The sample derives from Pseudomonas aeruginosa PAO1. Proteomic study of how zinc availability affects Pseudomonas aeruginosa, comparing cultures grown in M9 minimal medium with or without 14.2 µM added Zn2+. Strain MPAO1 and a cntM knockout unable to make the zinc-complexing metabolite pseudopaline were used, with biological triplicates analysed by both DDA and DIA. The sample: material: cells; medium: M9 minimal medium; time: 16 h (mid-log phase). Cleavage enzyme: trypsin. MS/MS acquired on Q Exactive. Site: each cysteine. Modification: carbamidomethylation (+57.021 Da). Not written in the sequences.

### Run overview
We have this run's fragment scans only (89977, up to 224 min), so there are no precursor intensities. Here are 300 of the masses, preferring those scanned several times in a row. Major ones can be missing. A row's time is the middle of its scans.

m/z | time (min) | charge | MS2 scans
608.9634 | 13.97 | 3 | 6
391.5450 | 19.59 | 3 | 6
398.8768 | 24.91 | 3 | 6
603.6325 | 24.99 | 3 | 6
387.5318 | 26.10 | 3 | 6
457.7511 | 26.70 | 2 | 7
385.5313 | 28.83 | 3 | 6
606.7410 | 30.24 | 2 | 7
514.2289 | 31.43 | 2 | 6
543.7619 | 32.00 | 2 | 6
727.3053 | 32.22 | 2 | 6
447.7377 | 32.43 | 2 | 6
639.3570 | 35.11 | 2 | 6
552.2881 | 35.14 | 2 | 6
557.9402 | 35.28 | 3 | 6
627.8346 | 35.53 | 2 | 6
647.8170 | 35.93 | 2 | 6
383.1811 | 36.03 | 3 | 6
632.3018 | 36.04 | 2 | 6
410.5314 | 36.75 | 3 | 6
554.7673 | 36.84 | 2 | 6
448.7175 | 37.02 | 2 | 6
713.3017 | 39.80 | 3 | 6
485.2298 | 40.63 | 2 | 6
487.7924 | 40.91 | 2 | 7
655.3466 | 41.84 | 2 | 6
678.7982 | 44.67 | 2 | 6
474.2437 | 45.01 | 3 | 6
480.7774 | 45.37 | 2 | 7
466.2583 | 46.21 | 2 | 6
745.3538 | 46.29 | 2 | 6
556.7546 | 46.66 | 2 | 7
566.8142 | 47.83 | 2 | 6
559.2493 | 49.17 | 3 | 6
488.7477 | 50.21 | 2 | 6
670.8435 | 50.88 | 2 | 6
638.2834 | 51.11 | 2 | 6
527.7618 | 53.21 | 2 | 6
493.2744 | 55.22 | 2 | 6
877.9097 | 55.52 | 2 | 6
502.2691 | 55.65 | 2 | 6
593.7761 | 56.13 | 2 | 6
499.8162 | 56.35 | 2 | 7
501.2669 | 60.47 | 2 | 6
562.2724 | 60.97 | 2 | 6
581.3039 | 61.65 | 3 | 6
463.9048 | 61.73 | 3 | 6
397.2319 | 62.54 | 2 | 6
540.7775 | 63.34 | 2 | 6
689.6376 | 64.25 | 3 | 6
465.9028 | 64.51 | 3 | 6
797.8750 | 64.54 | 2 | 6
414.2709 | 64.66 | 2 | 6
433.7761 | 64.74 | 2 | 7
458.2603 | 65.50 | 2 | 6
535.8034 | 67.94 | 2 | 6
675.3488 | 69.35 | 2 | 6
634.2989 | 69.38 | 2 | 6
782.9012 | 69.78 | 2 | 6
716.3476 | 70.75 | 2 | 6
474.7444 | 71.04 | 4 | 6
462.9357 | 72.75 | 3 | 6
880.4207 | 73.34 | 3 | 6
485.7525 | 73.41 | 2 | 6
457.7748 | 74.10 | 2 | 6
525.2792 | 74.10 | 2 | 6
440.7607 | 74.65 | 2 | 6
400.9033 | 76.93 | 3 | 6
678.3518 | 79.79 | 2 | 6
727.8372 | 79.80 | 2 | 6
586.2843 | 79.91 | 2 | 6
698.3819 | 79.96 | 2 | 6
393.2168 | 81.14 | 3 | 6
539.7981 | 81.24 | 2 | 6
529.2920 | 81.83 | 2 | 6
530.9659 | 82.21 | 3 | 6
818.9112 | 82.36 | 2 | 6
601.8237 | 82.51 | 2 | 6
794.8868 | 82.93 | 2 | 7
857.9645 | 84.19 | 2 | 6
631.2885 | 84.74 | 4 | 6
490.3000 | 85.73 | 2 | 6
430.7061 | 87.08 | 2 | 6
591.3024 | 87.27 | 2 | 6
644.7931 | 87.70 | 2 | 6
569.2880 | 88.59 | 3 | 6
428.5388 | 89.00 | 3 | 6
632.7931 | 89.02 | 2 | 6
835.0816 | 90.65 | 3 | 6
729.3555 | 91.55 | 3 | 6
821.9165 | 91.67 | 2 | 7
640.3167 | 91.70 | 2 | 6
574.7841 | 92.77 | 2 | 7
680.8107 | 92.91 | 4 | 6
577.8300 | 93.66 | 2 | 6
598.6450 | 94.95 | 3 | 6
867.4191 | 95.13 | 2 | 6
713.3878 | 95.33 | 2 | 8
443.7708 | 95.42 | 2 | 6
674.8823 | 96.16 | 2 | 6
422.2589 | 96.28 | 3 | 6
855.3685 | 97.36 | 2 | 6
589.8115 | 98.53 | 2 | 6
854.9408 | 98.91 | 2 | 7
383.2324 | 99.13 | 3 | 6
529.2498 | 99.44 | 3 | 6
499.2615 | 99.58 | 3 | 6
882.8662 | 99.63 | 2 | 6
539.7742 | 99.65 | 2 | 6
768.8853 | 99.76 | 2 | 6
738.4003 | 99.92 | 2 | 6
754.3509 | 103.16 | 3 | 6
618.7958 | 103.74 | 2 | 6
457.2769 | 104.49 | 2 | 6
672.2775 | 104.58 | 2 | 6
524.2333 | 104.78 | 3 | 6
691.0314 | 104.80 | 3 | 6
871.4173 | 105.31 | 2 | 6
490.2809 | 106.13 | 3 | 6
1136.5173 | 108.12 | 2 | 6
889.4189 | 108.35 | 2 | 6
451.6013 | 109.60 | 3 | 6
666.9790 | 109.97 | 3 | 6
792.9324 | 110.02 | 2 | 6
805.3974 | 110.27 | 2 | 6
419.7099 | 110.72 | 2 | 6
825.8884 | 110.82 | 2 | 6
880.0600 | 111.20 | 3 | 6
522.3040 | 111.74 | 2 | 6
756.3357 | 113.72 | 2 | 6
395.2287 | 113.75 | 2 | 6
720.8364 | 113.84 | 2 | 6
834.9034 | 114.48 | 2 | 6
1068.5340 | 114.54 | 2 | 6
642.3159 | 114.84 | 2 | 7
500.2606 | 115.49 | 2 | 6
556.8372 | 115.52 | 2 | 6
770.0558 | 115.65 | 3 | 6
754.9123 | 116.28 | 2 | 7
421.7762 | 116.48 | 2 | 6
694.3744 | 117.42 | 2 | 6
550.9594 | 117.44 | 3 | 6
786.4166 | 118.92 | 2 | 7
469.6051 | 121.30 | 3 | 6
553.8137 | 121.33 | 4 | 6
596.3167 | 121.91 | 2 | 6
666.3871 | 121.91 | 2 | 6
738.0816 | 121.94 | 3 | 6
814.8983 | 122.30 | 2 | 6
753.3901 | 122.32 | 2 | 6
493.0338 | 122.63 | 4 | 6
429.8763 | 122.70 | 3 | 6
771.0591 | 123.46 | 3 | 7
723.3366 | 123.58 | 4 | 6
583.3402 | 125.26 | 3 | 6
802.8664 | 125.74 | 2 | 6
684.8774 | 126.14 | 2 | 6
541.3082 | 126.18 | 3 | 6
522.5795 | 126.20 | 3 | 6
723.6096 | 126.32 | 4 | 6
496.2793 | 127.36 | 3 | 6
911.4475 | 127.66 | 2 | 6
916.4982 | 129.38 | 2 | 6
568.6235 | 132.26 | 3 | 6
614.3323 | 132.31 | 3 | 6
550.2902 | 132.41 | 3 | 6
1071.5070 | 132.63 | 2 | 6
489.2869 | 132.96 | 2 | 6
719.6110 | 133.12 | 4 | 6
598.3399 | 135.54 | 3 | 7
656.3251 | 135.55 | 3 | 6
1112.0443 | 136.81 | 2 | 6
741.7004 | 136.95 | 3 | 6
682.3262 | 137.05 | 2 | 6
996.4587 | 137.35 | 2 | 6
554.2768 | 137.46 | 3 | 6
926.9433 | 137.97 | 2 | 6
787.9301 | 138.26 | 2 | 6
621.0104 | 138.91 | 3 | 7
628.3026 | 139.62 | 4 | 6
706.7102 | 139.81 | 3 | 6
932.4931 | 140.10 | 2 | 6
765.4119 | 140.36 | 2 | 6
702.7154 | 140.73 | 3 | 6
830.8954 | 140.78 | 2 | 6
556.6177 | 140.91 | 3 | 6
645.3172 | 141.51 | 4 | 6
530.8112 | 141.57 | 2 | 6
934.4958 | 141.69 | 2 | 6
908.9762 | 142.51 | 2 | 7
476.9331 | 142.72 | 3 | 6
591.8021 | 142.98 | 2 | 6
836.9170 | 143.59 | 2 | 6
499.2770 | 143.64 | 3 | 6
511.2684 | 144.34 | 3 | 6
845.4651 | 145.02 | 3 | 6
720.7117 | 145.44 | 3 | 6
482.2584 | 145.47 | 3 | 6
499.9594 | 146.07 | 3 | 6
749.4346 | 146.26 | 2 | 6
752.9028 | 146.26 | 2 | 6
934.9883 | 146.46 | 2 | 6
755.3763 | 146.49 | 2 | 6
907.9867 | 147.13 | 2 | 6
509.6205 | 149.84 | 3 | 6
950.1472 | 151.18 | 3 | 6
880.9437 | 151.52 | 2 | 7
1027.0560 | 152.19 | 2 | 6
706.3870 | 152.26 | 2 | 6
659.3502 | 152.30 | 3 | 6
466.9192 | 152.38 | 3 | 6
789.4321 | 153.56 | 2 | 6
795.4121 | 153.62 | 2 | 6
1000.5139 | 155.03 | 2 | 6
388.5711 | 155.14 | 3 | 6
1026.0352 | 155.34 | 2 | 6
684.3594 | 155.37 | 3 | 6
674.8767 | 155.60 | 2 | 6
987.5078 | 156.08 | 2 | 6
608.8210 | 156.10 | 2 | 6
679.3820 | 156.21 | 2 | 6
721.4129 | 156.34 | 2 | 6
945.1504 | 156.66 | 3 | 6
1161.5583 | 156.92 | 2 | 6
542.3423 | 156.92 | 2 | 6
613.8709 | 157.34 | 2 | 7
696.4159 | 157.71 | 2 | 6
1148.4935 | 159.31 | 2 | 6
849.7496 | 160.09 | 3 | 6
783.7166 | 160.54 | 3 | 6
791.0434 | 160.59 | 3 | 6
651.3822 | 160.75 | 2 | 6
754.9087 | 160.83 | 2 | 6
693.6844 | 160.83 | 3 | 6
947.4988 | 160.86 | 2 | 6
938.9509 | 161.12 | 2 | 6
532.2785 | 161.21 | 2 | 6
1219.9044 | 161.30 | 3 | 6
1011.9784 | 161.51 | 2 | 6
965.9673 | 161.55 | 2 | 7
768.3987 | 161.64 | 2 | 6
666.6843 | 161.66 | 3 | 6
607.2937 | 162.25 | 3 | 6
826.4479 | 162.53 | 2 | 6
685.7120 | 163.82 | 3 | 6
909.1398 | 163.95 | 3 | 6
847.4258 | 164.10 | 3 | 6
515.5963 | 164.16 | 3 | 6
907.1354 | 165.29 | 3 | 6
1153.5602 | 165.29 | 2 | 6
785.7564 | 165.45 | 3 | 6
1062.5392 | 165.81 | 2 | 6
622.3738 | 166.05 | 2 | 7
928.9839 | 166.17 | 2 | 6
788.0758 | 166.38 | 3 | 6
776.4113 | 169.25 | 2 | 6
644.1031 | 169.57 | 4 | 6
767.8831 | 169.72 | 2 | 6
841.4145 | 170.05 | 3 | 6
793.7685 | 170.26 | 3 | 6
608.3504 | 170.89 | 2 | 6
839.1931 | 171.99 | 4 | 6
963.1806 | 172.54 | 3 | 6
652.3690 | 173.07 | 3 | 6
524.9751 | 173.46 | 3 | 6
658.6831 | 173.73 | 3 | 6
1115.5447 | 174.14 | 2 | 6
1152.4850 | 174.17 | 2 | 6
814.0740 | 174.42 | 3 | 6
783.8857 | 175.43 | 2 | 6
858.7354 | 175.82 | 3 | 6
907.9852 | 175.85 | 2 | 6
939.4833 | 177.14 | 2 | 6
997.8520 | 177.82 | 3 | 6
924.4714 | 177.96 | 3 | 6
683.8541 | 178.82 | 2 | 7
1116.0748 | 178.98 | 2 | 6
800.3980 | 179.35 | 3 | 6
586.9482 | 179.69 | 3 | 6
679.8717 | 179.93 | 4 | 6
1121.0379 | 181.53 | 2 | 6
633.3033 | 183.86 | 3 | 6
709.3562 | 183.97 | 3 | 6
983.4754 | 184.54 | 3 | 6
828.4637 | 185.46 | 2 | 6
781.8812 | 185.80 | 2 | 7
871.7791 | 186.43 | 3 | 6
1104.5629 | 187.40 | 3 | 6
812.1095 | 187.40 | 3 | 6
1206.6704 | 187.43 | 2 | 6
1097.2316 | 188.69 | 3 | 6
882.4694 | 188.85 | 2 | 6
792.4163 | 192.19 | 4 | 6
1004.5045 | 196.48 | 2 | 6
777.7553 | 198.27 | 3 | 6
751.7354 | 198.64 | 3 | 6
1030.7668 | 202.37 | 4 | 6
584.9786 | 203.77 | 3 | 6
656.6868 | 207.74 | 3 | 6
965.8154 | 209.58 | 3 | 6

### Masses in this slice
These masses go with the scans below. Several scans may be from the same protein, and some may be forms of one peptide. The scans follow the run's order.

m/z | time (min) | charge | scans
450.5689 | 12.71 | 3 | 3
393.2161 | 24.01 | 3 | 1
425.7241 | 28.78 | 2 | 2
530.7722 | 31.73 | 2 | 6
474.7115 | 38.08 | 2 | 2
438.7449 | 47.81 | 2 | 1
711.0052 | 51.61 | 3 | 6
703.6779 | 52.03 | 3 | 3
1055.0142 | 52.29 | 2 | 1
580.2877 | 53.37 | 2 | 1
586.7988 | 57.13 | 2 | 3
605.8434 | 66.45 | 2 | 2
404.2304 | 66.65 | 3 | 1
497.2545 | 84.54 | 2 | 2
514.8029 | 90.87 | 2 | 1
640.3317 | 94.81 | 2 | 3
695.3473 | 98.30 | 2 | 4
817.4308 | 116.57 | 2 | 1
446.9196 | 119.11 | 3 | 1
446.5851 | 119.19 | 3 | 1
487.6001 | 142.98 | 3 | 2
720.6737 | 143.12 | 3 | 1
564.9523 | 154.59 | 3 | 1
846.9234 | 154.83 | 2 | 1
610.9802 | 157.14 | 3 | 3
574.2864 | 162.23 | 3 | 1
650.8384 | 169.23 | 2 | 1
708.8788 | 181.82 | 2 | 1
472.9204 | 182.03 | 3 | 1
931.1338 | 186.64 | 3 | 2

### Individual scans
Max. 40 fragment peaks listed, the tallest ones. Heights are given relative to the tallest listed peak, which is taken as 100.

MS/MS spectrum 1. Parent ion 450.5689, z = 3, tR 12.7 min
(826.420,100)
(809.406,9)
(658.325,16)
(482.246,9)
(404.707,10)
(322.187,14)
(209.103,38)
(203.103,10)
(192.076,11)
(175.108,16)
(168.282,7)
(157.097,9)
Possible peptides:
- TTIAHPATTSHGR (prob. 0.90)
Protein: O-succinylhomoserine sulfhydrylase (metZ, P55218)
Peak identities: a2 (175.108), b2 (203.103), int. AH (209.103), int. IAH (322.187), y8-H2O++ (404.707), y9++ (482.246), y6 (658.325), y8-NH3 (809.406), y8 (826.420)

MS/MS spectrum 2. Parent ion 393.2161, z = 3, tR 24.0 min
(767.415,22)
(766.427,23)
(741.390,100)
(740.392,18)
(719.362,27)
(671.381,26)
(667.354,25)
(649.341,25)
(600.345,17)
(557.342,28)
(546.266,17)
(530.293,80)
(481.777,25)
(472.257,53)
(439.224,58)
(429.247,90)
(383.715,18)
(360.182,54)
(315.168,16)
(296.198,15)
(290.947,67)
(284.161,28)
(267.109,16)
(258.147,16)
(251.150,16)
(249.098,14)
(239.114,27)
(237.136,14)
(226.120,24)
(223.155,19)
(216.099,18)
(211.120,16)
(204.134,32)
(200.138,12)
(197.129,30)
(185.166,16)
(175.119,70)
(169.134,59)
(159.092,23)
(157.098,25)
Possible peptides:
- GASPVVHTPQGK (prob. 0.99)
Protein: FAD dependent oxidoreductase domain-containing protein (PA2776, Q9I067)
Peak identities: y2 (204.134), b3 (216.099), int. SPV (284.161), int. PVV (296.198), y3-NH3 (315.168), y7++ (383.715), y4 (429.247), y9++ (481.777), y5 (530.293), y6-H2O (649.341), y6 (667.354), y7 (766.427)

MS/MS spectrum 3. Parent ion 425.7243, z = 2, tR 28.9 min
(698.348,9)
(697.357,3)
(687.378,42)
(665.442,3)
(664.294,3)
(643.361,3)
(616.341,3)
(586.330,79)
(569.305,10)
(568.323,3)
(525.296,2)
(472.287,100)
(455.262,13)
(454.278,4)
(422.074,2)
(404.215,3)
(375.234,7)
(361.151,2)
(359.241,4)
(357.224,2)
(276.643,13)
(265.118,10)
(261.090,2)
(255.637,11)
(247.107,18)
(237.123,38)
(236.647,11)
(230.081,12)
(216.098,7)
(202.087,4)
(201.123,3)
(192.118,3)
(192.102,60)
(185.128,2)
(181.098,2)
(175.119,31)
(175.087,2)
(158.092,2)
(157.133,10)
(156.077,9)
Possible peptides:
- YTNPTVR (prob. 0.99)
Protein: O-succinylhomoserine sulfhydrylase (metZ, P55218)
Peak identities: y1-NH3 (158.092), y1 (175.119), int. TV (201.123), int. TN (216.098), y4++ (236.647), a2 (237.123), b2-H2O (247.107), b2 (265.118), y3-H2O (357.224), b3-H2O (361.151), y3 (375.234), y4-H2O (454.278), y4-NH3 (455.262), y4 (472.287), y5-H2O (568.323), y5-NH3 (569.305), y5 (586.330), y6 (687.378)

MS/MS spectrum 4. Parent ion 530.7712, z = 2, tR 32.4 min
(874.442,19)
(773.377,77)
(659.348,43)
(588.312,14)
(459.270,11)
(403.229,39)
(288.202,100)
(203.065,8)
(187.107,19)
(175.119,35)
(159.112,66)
Possible peptides:
- SVSQAEGNIR (prob. 0.99)
Protein: PspA/IM30 family protein (PA3731, Q9HXR1)
Peak identities: a2 (159.112), y1 (175.119), b2 (187.107), y2 (288.202), y4 (459.270), y5 (588.312), y6 (659.348), y8 (874.442)

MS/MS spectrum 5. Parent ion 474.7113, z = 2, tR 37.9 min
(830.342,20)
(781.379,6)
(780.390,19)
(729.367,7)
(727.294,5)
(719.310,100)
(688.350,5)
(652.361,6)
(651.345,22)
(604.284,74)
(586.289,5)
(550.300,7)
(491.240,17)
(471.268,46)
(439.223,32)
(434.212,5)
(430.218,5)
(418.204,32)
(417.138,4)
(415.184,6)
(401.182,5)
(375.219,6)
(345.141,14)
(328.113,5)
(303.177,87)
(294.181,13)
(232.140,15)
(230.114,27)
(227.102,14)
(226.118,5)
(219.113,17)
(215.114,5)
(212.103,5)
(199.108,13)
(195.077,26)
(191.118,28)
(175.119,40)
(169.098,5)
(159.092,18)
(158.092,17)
Possible peptides:
- TQDWDAGR (prob. 0.99)
Protein: O-succinylhomoserine sulfhydrylase (metZ, P55218)
Peak identities: y1-NH3 (158.092), immonium W (159.092), y1 (175.119), b2-H2O (212.103), y2-NH3 (215.114), b2 (230.114), y2 (232.140), y3 (303.177), b3-NH3 (328.113), b3 (345.141), y4-NH3 (401.182), y7-H2O++ (415.184), int. DWD (417.138), y4 (418.204), y5 (604.284), y6 (719.310), y7-NH3 (830.342)

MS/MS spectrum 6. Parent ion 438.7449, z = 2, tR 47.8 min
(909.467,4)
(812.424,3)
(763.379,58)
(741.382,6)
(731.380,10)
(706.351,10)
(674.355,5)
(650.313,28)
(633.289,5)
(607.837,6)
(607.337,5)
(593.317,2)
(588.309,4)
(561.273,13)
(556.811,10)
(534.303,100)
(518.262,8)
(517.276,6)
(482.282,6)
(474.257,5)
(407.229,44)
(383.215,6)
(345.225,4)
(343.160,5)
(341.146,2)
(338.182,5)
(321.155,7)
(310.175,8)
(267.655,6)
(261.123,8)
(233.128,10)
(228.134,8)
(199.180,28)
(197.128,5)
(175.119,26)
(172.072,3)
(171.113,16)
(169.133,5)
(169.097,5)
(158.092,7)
Possible peptides: no confident match
Seems to contain ions of: LGGDPVYR/2 at m/z 438.73, with b2 (171.113), y1 (175.119), b3 (228.134), y2 (338.182), b4 (343.160), y4 (534.303), y6 (706.351), y7 (763.379)

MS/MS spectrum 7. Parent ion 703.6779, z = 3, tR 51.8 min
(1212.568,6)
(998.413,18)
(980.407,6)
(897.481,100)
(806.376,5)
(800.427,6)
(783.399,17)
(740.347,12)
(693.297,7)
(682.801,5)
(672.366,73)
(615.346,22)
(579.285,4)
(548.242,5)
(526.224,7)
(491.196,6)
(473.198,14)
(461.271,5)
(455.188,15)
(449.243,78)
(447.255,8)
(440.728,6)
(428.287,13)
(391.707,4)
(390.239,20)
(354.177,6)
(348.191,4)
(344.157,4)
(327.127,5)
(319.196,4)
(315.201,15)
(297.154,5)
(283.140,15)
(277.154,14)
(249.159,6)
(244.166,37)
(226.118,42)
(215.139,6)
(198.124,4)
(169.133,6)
Possible peptides:
- ADGTQPQSGSSPVPQGPAGATAK (prob. 0.90)
Protein: ATP-dependent RNA helicase RhlB (rhlB, A0ABD7K5H2)
Peak identities: int. QP-CO (198.124), int. QP (226.118), int. PQG (283.140), int. PAGA (297.154), y3 (319.196), b4-H2O (327.127), int. QPQ (354.177), y4 (390.239), y9-H2O++ (391.707), y10-NH3++ (440.728), y5 (447.255), y10++ (449.243), b5-H2O (455.188), b5 (473.198), y7 (615.346), y8 (672.366), y9-NH3 (783.399), y9 (800.427), y10 (897.481), b11-H2O (998.413)

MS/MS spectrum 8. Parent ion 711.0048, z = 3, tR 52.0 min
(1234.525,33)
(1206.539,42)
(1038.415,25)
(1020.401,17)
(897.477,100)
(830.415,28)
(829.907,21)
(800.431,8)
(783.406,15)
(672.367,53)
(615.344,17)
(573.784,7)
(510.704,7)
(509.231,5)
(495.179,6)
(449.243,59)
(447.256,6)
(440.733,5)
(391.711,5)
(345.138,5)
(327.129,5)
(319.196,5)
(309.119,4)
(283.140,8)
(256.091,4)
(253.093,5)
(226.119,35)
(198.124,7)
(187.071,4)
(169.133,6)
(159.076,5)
Possible peptides: unassigned

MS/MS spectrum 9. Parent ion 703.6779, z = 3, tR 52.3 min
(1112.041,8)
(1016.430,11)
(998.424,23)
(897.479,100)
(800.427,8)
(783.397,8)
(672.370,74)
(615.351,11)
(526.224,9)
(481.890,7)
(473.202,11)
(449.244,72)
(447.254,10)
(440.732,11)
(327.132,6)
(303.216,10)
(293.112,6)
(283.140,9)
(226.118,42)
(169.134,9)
Same precursor as scan 7. Recurring here: that scan's b5, y5, y7, y8, y9, y10 and y10++.
Possible peptides:
- ADGTQPQSGSSPVPQGPAGATAK (prob. 0.90)
Protein: ATP-dependent RNA helicase RhlB (rhlB, A0ABD7K5H2)
Peak identities: int. QP (226.118), int. PQG (283.140), b4-H2O (327.132), y10-NH3++ (440.732), y5 (447.254), y10++ (449.244), b5 (473.202), y7 (615.351), y8 (672.370), y9-NH3 (783.397), y9 (800.427), y10 (897.479), b11-H2O (998.424), b11 (1016.430)

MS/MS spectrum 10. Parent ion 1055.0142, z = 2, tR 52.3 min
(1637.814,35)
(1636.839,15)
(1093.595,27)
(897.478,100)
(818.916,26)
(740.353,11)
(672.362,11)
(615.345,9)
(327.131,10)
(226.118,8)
The same neutral mass as scan 7, at another charge. Shared peaks include scan 7's y7, y8 and y10.
Possible peptides:
- ADGTQPQSGSSPVPQGPAGATAK (prob. 0.60)
Protein: ATP-dependent RNA helicase RhlB (rhlB, A0ABD7K5H2), if the peptide is right
Peak identities: int. QP (226.118), b4-H2O (327.131), y7 (615.345), y8 (672.362), y18++ (818.916), y10 (897.478), y12 (1093.595), y18 (1636.839)

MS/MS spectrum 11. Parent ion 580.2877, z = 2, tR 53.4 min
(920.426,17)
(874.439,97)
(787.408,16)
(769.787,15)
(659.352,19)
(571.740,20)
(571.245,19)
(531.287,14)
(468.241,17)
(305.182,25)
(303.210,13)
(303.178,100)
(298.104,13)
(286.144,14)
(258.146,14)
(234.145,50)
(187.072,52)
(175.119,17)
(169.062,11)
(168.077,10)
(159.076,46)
Possible peptides:
- DAVSQQLDQR (prob. 0.99)
Protein: DUF4136 domain-containing protein (PA4791, Q9HV17)
Peak identities: a2 (159.076), b2-H2O (169.062), y1 (175.119), b2 (187.072), a3 (258.146), b3 (286.144), y2 (303.178), y4 (531.287), y5 (659.352), y6 (787.408), y7 (874.439)

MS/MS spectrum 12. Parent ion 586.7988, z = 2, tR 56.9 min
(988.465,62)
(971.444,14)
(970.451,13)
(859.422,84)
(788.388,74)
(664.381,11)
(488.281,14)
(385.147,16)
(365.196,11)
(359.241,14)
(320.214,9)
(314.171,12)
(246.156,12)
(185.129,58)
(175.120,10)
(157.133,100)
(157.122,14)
Possible peptides:
- ALEAGNEELAR (prob. 0.99)
Protein: PspA/IM30 family protein (PA3731, Q9HXR1)
Peak identities: a2 (157.133), y1 (175.120), b2 (185.129), y2 (246.156), b3 (314.171), y3 (359.241), y4 (488.281), y7 (788.388), y8 (859.422), y9-H2O (970.451), y9-NH3 (971.444), y9 (988.465)

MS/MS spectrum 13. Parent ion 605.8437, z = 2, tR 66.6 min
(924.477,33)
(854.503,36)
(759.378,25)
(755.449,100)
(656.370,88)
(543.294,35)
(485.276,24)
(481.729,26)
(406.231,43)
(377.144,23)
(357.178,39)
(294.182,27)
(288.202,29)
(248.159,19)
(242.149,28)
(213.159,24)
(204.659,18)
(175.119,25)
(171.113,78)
Possible peptides:
- LGADVVIHSATK (prob. 0.99)
Protein: O-succinylhomoserine sulfhydrylase (metZ, P55218)
Peak identities: b2 (171.113), int. VI (213.159), b3 (242.149), y2 (248.159), b4 (357.178), y4 (406.231), y9++ (485.276), y5 (543.294), y6 (656.370), y7 (755.449), y8 (854.503)

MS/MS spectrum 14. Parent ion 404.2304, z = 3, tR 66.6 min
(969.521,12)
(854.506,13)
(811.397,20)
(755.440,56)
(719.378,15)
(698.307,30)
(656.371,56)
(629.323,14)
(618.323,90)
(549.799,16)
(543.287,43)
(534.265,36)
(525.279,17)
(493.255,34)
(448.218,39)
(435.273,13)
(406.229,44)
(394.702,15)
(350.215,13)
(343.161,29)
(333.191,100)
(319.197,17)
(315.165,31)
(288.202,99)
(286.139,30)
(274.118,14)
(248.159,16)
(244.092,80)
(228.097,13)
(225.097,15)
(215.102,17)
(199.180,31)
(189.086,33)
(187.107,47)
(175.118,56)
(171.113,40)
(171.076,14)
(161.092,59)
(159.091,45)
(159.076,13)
Same neutral mass as scan 13, in a different charge state and at about the same time. Shared peaks include that scan's b2, y2, y4, y5, y6, y7 and y8.
Possible peptides:
- LGADVVIHSATK (prob. 0.99)
Protein: O-succinylhomoserine sulfhydrylase (metZ, P55218)
Peak identities: b2 (171.113), int. GAD (244.092), y2 (248.159), int. ADV (286.139), y3 (319.197), int. GADV (343.161), int. VIH (350.215), y4 (406.229), y5-H2O (525.279), y5 (543.287), y6 (656.371), y7 (755.440), y8 (854.506)

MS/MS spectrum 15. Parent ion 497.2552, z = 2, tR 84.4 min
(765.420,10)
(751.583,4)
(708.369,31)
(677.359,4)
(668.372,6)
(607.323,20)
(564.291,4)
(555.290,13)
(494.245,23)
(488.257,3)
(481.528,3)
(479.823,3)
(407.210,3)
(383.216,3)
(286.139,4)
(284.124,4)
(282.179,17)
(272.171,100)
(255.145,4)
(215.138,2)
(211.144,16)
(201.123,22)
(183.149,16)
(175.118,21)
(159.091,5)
Possible peptides:
- GDITLSMTR (prob. 0.99)
Protein: Glycine cleavage system transcriptional repressor (PA1009, Q9I4W4)
Peak identities: y1 (175.118), b3 (286.139), y3 (407.210), y5 (607.323), y6 (708.369)

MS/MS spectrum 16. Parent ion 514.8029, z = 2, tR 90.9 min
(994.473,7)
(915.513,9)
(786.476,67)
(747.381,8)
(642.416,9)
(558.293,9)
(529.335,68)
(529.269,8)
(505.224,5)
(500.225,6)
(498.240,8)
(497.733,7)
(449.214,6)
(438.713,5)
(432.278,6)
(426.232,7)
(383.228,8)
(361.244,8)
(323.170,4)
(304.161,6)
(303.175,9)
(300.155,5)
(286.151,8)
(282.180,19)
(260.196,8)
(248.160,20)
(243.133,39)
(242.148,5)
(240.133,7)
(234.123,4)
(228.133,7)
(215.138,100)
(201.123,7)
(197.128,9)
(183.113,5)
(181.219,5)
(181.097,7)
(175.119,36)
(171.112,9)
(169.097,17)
Possible peptides:
- LEGSLPALTK (prob. 0.99)
Protein: Glycine cleavage system transcriptional repressor (PA1009, Q9I4W4)
Peak identities: int. PA (169.097), int. SL-H2O (183.113), int. SL (201.123), a2 (215.138), b2 (243.133), y2 (248.160), int. LPA (282.180), b3 (300.155), y3 (361.244), int. PALT (383.228), y4 (432.278), y5 (529.335), y6 (642.416), y8 (786.476), y9 (915.513)

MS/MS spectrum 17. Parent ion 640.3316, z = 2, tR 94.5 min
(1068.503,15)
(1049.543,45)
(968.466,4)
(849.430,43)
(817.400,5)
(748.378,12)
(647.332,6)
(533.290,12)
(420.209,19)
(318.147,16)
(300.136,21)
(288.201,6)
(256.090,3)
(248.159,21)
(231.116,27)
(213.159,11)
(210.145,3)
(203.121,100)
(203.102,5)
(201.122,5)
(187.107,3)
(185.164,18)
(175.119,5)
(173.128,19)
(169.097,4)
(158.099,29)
Possible peptides:
- MVSITTNLGDTK (prob. 0.99)
Protein: O-succinylhomoserine sulfhydrylase (metZ, P55218)
Peak identities: int. VS-H2O (169.097), int. SI-CO (173.128), int. VS (187.107), int. SI (201.122), int. TT (203.102), a2 (203.121), b2 (231.116), y2 (248.159), b3-H2O (300.136), b3 (318.147), y4 (420.209), y5 (533.290), y6 (647.332), y7 (748.378), y8 (849.430), y10 (1049.543)

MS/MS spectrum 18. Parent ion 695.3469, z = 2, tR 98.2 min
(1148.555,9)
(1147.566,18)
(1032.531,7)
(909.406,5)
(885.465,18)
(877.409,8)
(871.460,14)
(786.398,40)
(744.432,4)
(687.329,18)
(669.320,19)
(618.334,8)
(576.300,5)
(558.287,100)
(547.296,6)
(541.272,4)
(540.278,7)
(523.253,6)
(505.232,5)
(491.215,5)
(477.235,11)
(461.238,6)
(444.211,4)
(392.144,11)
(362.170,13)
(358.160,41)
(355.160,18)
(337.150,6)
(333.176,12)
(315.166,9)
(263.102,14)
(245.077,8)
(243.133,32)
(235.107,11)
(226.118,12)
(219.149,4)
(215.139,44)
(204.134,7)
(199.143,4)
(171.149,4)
Possible peptides:
- LEDFVVEPQEGK (prob. 0.99)
Protein: ATP-dependent RNA helicase RhlB (rhlB, A0ABD7K5H2)
Peak identities: int. VV-CO (171.149), int. VV (199.143), y2 (204.134), a2 (215.139), int. PQ (226.118), int. DF-CO (235.107), b2 (243.133), int. ED (245.077), int. DF (263.102), y3-H2O (315.166), y3 (333.176), int. EPQ-H2O (337.150), int. EPQ (355.160), b3 (358.160), int. DFV (362.170), int. EDF (392.144), y4-NH3 (444.211), y4 (461.238), a4 (477.235), int. EDFV (491.215), b4 (505.232), y5-H2O (540.278), y5 (558.287), y6-H2O (669.320), y6 (687.329), y7 (786.398), y8 (885.465), y9 (1032.531), y10 (1147.566)

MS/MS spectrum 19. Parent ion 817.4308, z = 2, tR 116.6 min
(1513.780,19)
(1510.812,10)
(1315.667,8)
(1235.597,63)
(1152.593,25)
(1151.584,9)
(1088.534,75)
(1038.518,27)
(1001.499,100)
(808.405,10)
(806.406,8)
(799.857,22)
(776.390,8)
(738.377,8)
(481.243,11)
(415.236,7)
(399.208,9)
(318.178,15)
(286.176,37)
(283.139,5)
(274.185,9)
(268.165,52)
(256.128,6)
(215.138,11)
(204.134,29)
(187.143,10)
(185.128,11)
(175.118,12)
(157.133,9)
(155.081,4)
Possible peptides:
- LATIFSPQNASTEVR (prob. 0.99)
Protein: PslJ (pslJ, Q9I1M9)
Peak identities: a2 (157.133), y1 (175.118), b2 (185.128), int. TI-CO (187.143), int. TI (215.138), b3-H2O (268.165), y2 (274.185), b3 (286.176), y7 (776.390), y9 (1001.499), y10 (1088.534), y11 (1235.597)

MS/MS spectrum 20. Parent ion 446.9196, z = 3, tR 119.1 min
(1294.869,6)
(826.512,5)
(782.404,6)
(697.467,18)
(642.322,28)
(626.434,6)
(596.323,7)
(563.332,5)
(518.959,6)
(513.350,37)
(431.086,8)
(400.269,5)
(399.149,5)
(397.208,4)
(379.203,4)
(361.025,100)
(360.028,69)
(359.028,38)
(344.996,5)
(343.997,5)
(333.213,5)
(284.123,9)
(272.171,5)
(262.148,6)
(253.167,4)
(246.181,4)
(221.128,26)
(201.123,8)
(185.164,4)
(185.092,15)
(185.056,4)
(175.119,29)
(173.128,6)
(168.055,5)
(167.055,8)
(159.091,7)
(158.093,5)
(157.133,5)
Possible peptides:
- DPADIEAIIRPK selected as M+1 (prob. 0.99)
Protein: FAD dependent oxidoreductase domain-containing protein (PA2776, Q9I067)
Peak identities: a2 (185.092), b3 (284.123), int. PADI (397.208), b4 (399.149), y3 (400.269), y4 (513.350), y10++ (563.332), b11++ (596.323), y5 (626.434), y6 (697.467), y7 (826.512)

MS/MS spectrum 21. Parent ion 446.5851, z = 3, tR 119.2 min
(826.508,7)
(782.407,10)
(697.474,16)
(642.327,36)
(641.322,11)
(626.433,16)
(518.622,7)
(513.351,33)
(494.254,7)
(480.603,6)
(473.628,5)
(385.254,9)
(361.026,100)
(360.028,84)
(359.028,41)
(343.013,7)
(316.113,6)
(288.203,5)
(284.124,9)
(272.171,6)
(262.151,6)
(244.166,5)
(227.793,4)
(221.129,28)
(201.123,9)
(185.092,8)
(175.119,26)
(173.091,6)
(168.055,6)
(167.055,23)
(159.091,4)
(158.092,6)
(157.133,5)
Possible peptides:
- DPADIEAIIRPK (prob. 0.99)
Protein: FAD dependent oxidoreductase domain-containing protein (PA2776, Q9I067)
Peak identities: a2 (185.092), y2 (244.166), b3 (284.124), y4 (513.351), y5 (626.433), y6 (697.474), y7 (826.508)

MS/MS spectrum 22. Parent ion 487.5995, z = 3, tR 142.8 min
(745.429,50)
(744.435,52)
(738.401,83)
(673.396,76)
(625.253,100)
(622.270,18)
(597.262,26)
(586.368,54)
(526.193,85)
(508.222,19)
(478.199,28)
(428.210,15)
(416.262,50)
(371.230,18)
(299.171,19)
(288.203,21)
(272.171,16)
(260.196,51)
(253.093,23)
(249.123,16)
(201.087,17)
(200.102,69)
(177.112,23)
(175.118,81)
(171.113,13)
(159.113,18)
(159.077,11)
Possible peptides:
- AQVAEFAASVAQLR (prob. 0.99)
Protein: PspA/IM30 family protein (PA3731, Q9HXR1)
Peak identities: int. AS (159.077), int. VA (171.113), y1 (175.118), b2 (200.102), int. AE (201.087), y2 (288.203), b3 (299.171), y3 (416.262), int. QVAE (428.210), y5 (586.368), y6 (673.396), y7 (744.435)

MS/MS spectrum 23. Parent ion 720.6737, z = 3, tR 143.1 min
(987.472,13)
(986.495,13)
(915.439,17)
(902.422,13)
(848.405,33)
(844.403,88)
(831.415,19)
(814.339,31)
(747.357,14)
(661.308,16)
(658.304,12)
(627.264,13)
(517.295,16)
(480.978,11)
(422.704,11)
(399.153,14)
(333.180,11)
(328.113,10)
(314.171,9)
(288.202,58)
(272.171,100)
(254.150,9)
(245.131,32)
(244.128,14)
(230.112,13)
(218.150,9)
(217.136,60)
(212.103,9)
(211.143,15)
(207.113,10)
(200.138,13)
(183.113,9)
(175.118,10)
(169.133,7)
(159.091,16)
Possible peptides:
- AATMDAAAELASAAAPDDALDAK (prob. 0.90)
Protein: PspA/IM30 family protein (PA3731, Q9HXR1)
Peak identities: y2-H2O (200.138), int. ASA-H2O (212.103), y2 (218.150), int. ASA (230.112), b3 (244.128), int. AEL (314.171), int. PDD (328.113), y3 (333.180), int. APDD (399.153), y8++ (422.704), y5 (517.295), int. PDDALD (627.264), y7 (747.357), b9-H2O (814.339), y8 (844.403), y9 (915.439), y10 (986.495)

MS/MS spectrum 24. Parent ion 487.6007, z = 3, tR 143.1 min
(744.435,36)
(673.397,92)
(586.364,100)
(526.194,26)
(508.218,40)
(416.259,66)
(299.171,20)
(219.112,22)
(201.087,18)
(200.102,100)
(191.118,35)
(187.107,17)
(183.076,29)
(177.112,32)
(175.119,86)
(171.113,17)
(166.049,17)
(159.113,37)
The same precursor as scan 22 and at about the same time. Shared peaks include scan 22's b2, b3, y1, y3, y5, y6 and y7.
Possible peptides:
- AQVAEFAASVAQLR (prob. 0.99)
Protein: PspA/IM30 family protein (PA3731, Q9HXR1)
Peak identities: int. SV-CO (159.113), int. VA (171.113), y1 (175.119), b2-NH3 (183.076), int. SV (187.107), int. FA-CO (191.118), b2 (200.102), int. AE (201.087), int. FA (219.112), b3 (299.171), y3 (416.259), y5 (586.364), y6 (673.397), y7 (744.435)

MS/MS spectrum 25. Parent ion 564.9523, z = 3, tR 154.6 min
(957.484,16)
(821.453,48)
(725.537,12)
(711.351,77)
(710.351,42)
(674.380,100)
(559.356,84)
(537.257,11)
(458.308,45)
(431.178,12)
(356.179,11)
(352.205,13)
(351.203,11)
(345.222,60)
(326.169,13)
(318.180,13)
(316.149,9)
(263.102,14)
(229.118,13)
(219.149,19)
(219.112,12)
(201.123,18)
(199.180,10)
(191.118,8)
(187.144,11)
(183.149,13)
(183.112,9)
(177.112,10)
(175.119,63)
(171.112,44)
Possible peptides:
- LDSDLEGAAFDTLAVR (prob. 0.99)
Protein: O-succinylhomoserine sulfhydrylase (metZ, P55218)
Peak identities: int. AV (171.112), y1 (175.119), int. AF-CO (191.118), a2 (201.123), int. AF (219.112), b2 (229.118), int. FD (263.102), b3 (316.149), y3 (345.222), b4 (431.178), y4 (458.308), y5 (559.356), y6 (674.380), y7 (821.453)

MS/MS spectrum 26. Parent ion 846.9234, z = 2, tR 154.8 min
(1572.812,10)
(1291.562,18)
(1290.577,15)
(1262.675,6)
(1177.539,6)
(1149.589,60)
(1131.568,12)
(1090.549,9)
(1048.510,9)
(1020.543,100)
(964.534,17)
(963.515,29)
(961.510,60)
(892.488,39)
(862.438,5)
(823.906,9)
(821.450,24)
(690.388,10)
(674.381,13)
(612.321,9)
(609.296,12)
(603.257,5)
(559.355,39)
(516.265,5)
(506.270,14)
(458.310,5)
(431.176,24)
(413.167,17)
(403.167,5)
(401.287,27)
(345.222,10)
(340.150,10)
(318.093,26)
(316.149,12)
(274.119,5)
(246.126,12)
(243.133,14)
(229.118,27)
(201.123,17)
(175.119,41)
Same neutral mass as scan 25, in a different charge state and at about the same time. The peaks in common include scan 25's b3, b4, y1, y3, y4, y5, y6 and y7.
Possible peptides:
- LDSDLEGAAFDTLAVR (prob. 0.99)
Protein: O-succinylhomoserine sulfhydrylase (metZ, P55218)
Peak identities: y1 (175.119), a2 (201.123), b2 (229.118), int. LE (243.133), b3 (316.149), int. DSD (318.093), y3 (345.222), b4-H2O (413.167), b4 (431.176), y4 (458.310), y5 (559.355), y6 (674.381), y7 (821.450), y8 (892.488), y9 (963.515), y10 (1020.543), y11-H2O (1131.568), y11 (1149.589), y12 (1262.675)

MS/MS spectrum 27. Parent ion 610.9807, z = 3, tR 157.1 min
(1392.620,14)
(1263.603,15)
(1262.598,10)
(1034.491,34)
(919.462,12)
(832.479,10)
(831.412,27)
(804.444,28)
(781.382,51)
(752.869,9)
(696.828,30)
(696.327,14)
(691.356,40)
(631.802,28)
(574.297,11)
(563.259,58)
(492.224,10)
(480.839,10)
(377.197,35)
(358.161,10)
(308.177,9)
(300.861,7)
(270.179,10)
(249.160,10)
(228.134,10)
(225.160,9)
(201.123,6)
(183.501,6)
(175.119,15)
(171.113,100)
Possible peptides:
- VAVGLEDLDDLKADMAR (prob. 0.99)
Protein: O-succinylhomoserine sulfhydrylase (metZ, P55218)
Peak identities: b2 (171.113), y1 (175.119), int. AVG (228.134), b3 (270.179), int. LED (358.161), y3 (377.197), y4 (492.224), y5 (563.259), y10++ (574.297), y11++ (631.802), y6 (691.356), y12++ (696.327), y13++ (752.869), y14++ (781.382), y7 (804.444), y8 (919.462), y9 (1034.491), y11 (1262.598), y11 isotope (1263.603)

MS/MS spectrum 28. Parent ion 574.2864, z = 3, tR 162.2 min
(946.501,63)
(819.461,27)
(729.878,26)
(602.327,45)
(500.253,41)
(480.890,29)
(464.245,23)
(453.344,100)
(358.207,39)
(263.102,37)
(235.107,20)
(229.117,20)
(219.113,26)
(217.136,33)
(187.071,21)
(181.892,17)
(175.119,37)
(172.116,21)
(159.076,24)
Possible peptides:
- FDAFAGLPHYPFPGGK (prob. 0.90)
Protein: FAD dependent oxidoreductase domain-containing protein (PA2776, Q9I067)
Peak identities: a2 (235.107), b2 (263.102), y4 (358.207), y9++ (500.253), y6 (602.327), y14++ (729.878)

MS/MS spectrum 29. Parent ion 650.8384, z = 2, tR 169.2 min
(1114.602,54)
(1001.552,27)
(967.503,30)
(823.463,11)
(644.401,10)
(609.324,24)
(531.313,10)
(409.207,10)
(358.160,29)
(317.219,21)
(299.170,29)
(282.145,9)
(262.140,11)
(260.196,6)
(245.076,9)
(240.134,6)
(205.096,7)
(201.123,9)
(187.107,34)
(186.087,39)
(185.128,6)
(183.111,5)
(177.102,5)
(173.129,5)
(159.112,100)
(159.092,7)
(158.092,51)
Possible peptides:
- SVFGSTISLFDK (prob. 0.90)
Protein: O-succinylhomoserine sulfhydrylase (metZ, P55218)
Peak identities: a2 (159.112), b2 (187.107), y2 (262.140), y3 (409.207), y5 (609.324), y7 (823.463), y9 (967.503)
Further peaks fit a co-eluting peptide: NALDELIVDGIK/2 at m/z 650.36, with b2 (186.087), y2 (260.196), b3 (299.170), y3 (317.219), y5 (531.313), y6 (644.401), y9 (1001.552)

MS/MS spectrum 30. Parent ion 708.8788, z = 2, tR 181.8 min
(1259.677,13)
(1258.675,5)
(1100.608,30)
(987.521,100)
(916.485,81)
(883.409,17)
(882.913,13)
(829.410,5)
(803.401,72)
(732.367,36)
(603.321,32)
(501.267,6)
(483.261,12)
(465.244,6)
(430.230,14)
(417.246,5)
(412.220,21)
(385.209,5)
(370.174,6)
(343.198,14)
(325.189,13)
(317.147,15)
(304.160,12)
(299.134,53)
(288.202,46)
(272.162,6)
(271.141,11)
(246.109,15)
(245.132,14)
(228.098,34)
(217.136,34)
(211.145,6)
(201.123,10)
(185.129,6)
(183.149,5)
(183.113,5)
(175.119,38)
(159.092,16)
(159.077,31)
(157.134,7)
Possible peptides:
- SASALALAEWLER (prob. 0.99)
Protein: O-succinylhomoserine sulfhydrylase (metZ, P55218)
Peak identities: int. AL-CO (157.134), b2 (159.077), immonium W (159.092), y1 (175.119), int. AL (185.129), b3-H2O (228.098), b3 (246.109), int. SAL (272.162), b4-H2O (299.134), y2 (304.160), b4 (317.147), int. ASAL (343.198), int. ALAE (385.209), b5-H2O (412.220), y3 (417.246), b5 (430.230), b6-H2O (483.261), b6 (501.267), y4 (603.321), y5 (732.367), y6 (803.401), y7 (916.485), y8 (987.521), y9 (1100.608), y11 (1258.675)

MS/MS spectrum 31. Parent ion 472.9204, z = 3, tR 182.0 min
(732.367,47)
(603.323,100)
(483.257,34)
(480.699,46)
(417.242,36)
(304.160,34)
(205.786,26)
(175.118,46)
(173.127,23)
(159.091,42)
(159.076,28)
The same neutral mass as scan 30, in a different charge state and at about the same time. The peaks in common include scan 30's b2, y1, y2, y3, y4 and y5.
Possible peptides:
- SASALALAEWLER (prob. 0.99)
Protein: O-succinylhomoserine sulfhydrylase (metZ, P55218)
Peak identities: b2 (159.076), immonium W (159.091), y1 (175.118), y2 (304.160), y3 (417.242), b6-H2O (483.257), y4 (603.323), y5 (732.367)

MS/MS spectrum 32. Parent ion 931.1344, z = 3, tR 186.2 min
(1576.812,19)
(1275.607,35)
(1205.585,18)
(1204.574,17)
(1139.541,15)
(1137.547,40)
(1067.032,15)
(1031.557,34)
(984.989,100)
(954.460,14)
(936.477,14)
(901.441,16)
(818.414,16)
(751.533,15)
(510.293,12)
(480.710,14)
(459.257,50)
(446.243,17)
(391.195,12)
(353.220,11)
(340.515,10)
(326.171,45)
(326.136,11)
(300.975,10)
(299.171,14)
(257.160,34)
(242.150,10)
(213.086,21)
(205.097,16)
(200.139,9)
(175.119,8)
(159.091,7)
Possible peptides:
- FGIQVDYPPLSDLAAWEAACKPNTK (prob. 0.90)
Protein: O-succinylhomoserine sulfhydrylase (metZ, P55218)
Peak identities: immonium W (159.091), b2 (205.097), int. IQ (242.150), int. GIQ (299.171), b4 (446.243), y4 (459.257), y7 (818.414), y17++ (936.477), y18++ (984.989), y10 (1204.574), y10 isotope (1205.585), y11 (1275.607)

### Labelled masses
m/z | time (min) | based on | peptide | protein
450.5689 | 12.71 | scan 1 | TTIAHPATTSHGR | metZ
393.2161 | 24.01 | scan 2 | GASPVVHTPQGK | FAD dependent oxidoreductase domain-containing protein (Q9I067)
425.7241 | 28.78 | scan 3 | YTNPTVR | metZ
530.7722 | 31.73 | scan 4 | SVSQAEGNIR | PspA/IM30 family protein (Q9HXR1)
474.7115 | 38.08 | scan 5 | TQDWDAGR | metZ
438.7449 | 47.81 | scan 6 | no label | -
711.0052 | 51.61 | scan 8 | no label | -
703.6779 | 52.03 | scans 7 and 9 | ADGTQPQSGSSPVPQGPAGATAK | rhlB
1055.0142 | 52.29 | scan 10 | ADGTQPQSGSSPVPQGPAGATAK (uncertain) | rhlB, if the peptide is right
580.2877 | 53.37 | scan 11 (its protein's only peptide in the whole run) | DAVSQQLDQR | DUF4136 domain-containing protein (Q9HV17) (rests on one peptide)
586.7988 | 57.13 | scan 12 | ALEAGNEELAR | PspA/IM30 family protein (Q9HXR1)
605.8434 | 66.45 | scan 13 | LGADVVIHSATK | metZ
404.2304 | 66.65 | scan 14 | LGADVVIHSATK | metZ
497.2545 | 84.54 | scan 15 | GDITLSMTR | Glycine cleavage system transcriptional repressor (Q9I4W4)
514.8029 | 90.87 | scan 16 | LEGSLPALTK | Glycine cleavage system transcriptional repressor (Q9I4W4)
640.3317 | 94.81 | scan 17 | MVSITTNLGDTK | metZ
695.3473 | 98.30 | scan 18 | LEDFVVEPQEGK | rhlB
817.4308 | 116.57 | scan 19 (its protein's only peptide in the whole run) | LATIFSPQNASTEVR | pslJ (rests on one peptide)
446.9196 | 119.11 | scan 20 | DPADIEAIIRPK selected as M+1 | FAD dependent oxidoreductase domain-containing protein (Q9I067)
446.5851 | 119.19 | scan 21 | DPADIEAIIRPK | FAD dependent oxidoreductase domain-containing protein (Q9I067)
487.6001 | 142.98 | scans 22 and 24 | AQVAEFAASVAQLR | PspA/IM30 family protein (Q9HXR1)
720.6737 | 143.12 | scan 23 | AATMDAAAELASAAAPDDALDAK | PspA/IM30 family protein (Q9HXR1)
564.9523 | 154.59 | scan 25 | LDSDLEGAAFDTLAVR | metZ
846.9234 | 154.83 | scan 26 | LDSDLEGAAFDTLAVR | metZ
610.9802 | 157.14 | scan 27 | VAVGLEDLDDLKADMAR | metZ
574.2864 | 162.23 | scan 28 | FDAFAGLPHYPFPGGK | FAD dependent oxidoreductase domain-containing protein (Q9I067)
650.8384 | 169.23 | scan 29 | SVFGSTISLFDK | metZ
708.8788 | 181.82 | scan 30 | SASALALAEWLER | metZ
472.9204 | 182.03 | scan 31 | SASALALAEWLER | metZ
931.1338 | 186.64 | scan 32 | FGIQVDYPPLSDLAAWEAACKPNTK | metZ

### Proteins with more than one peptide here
- Scans 1, 3, 5, 13, 14, 17, 25, 26, 27, 29, 30, 31 and 32: 10 peptides of O-succinylhomoserine sulfhydrylase (metZ, P55218). These scans cover residues 2-25, 70-76, 120-131, 136-160, 208-219, 276-288, 340-364 and 382-398 of its 403 residues.
- Scans 2, 20, 21 and 28: 3 peptides of FAD dependent oxidoreductase domain-containing protein (PA2776, Q9I067). These scans cover residues 215-226, 309-320 and 390-405 of its 427 residues.
- Scans 4, 12, 22, 23 and 24: 4 peptides of PspA/IM30 family protein (PA3731, Q9HXR1). These scans cover residues 80-90, 108-121, 123-132 and 183-205 of its 231 residues.
- Scans 7, 9 and 18: 2 peptides of ATP-dependent RNA helicase RhlB (rhlB, A0ABD7K5H2). These scans cover residues 28-50 and 129-140 of its 529 residues. Scan 10 may belong here too.
- Scans 15 and 16: 2 peptides of Glycine cleavage system transcriptional repressor (PA1009, Q9I4W4). These scans cover residues 66-75 and 77-85 of its 185 residues.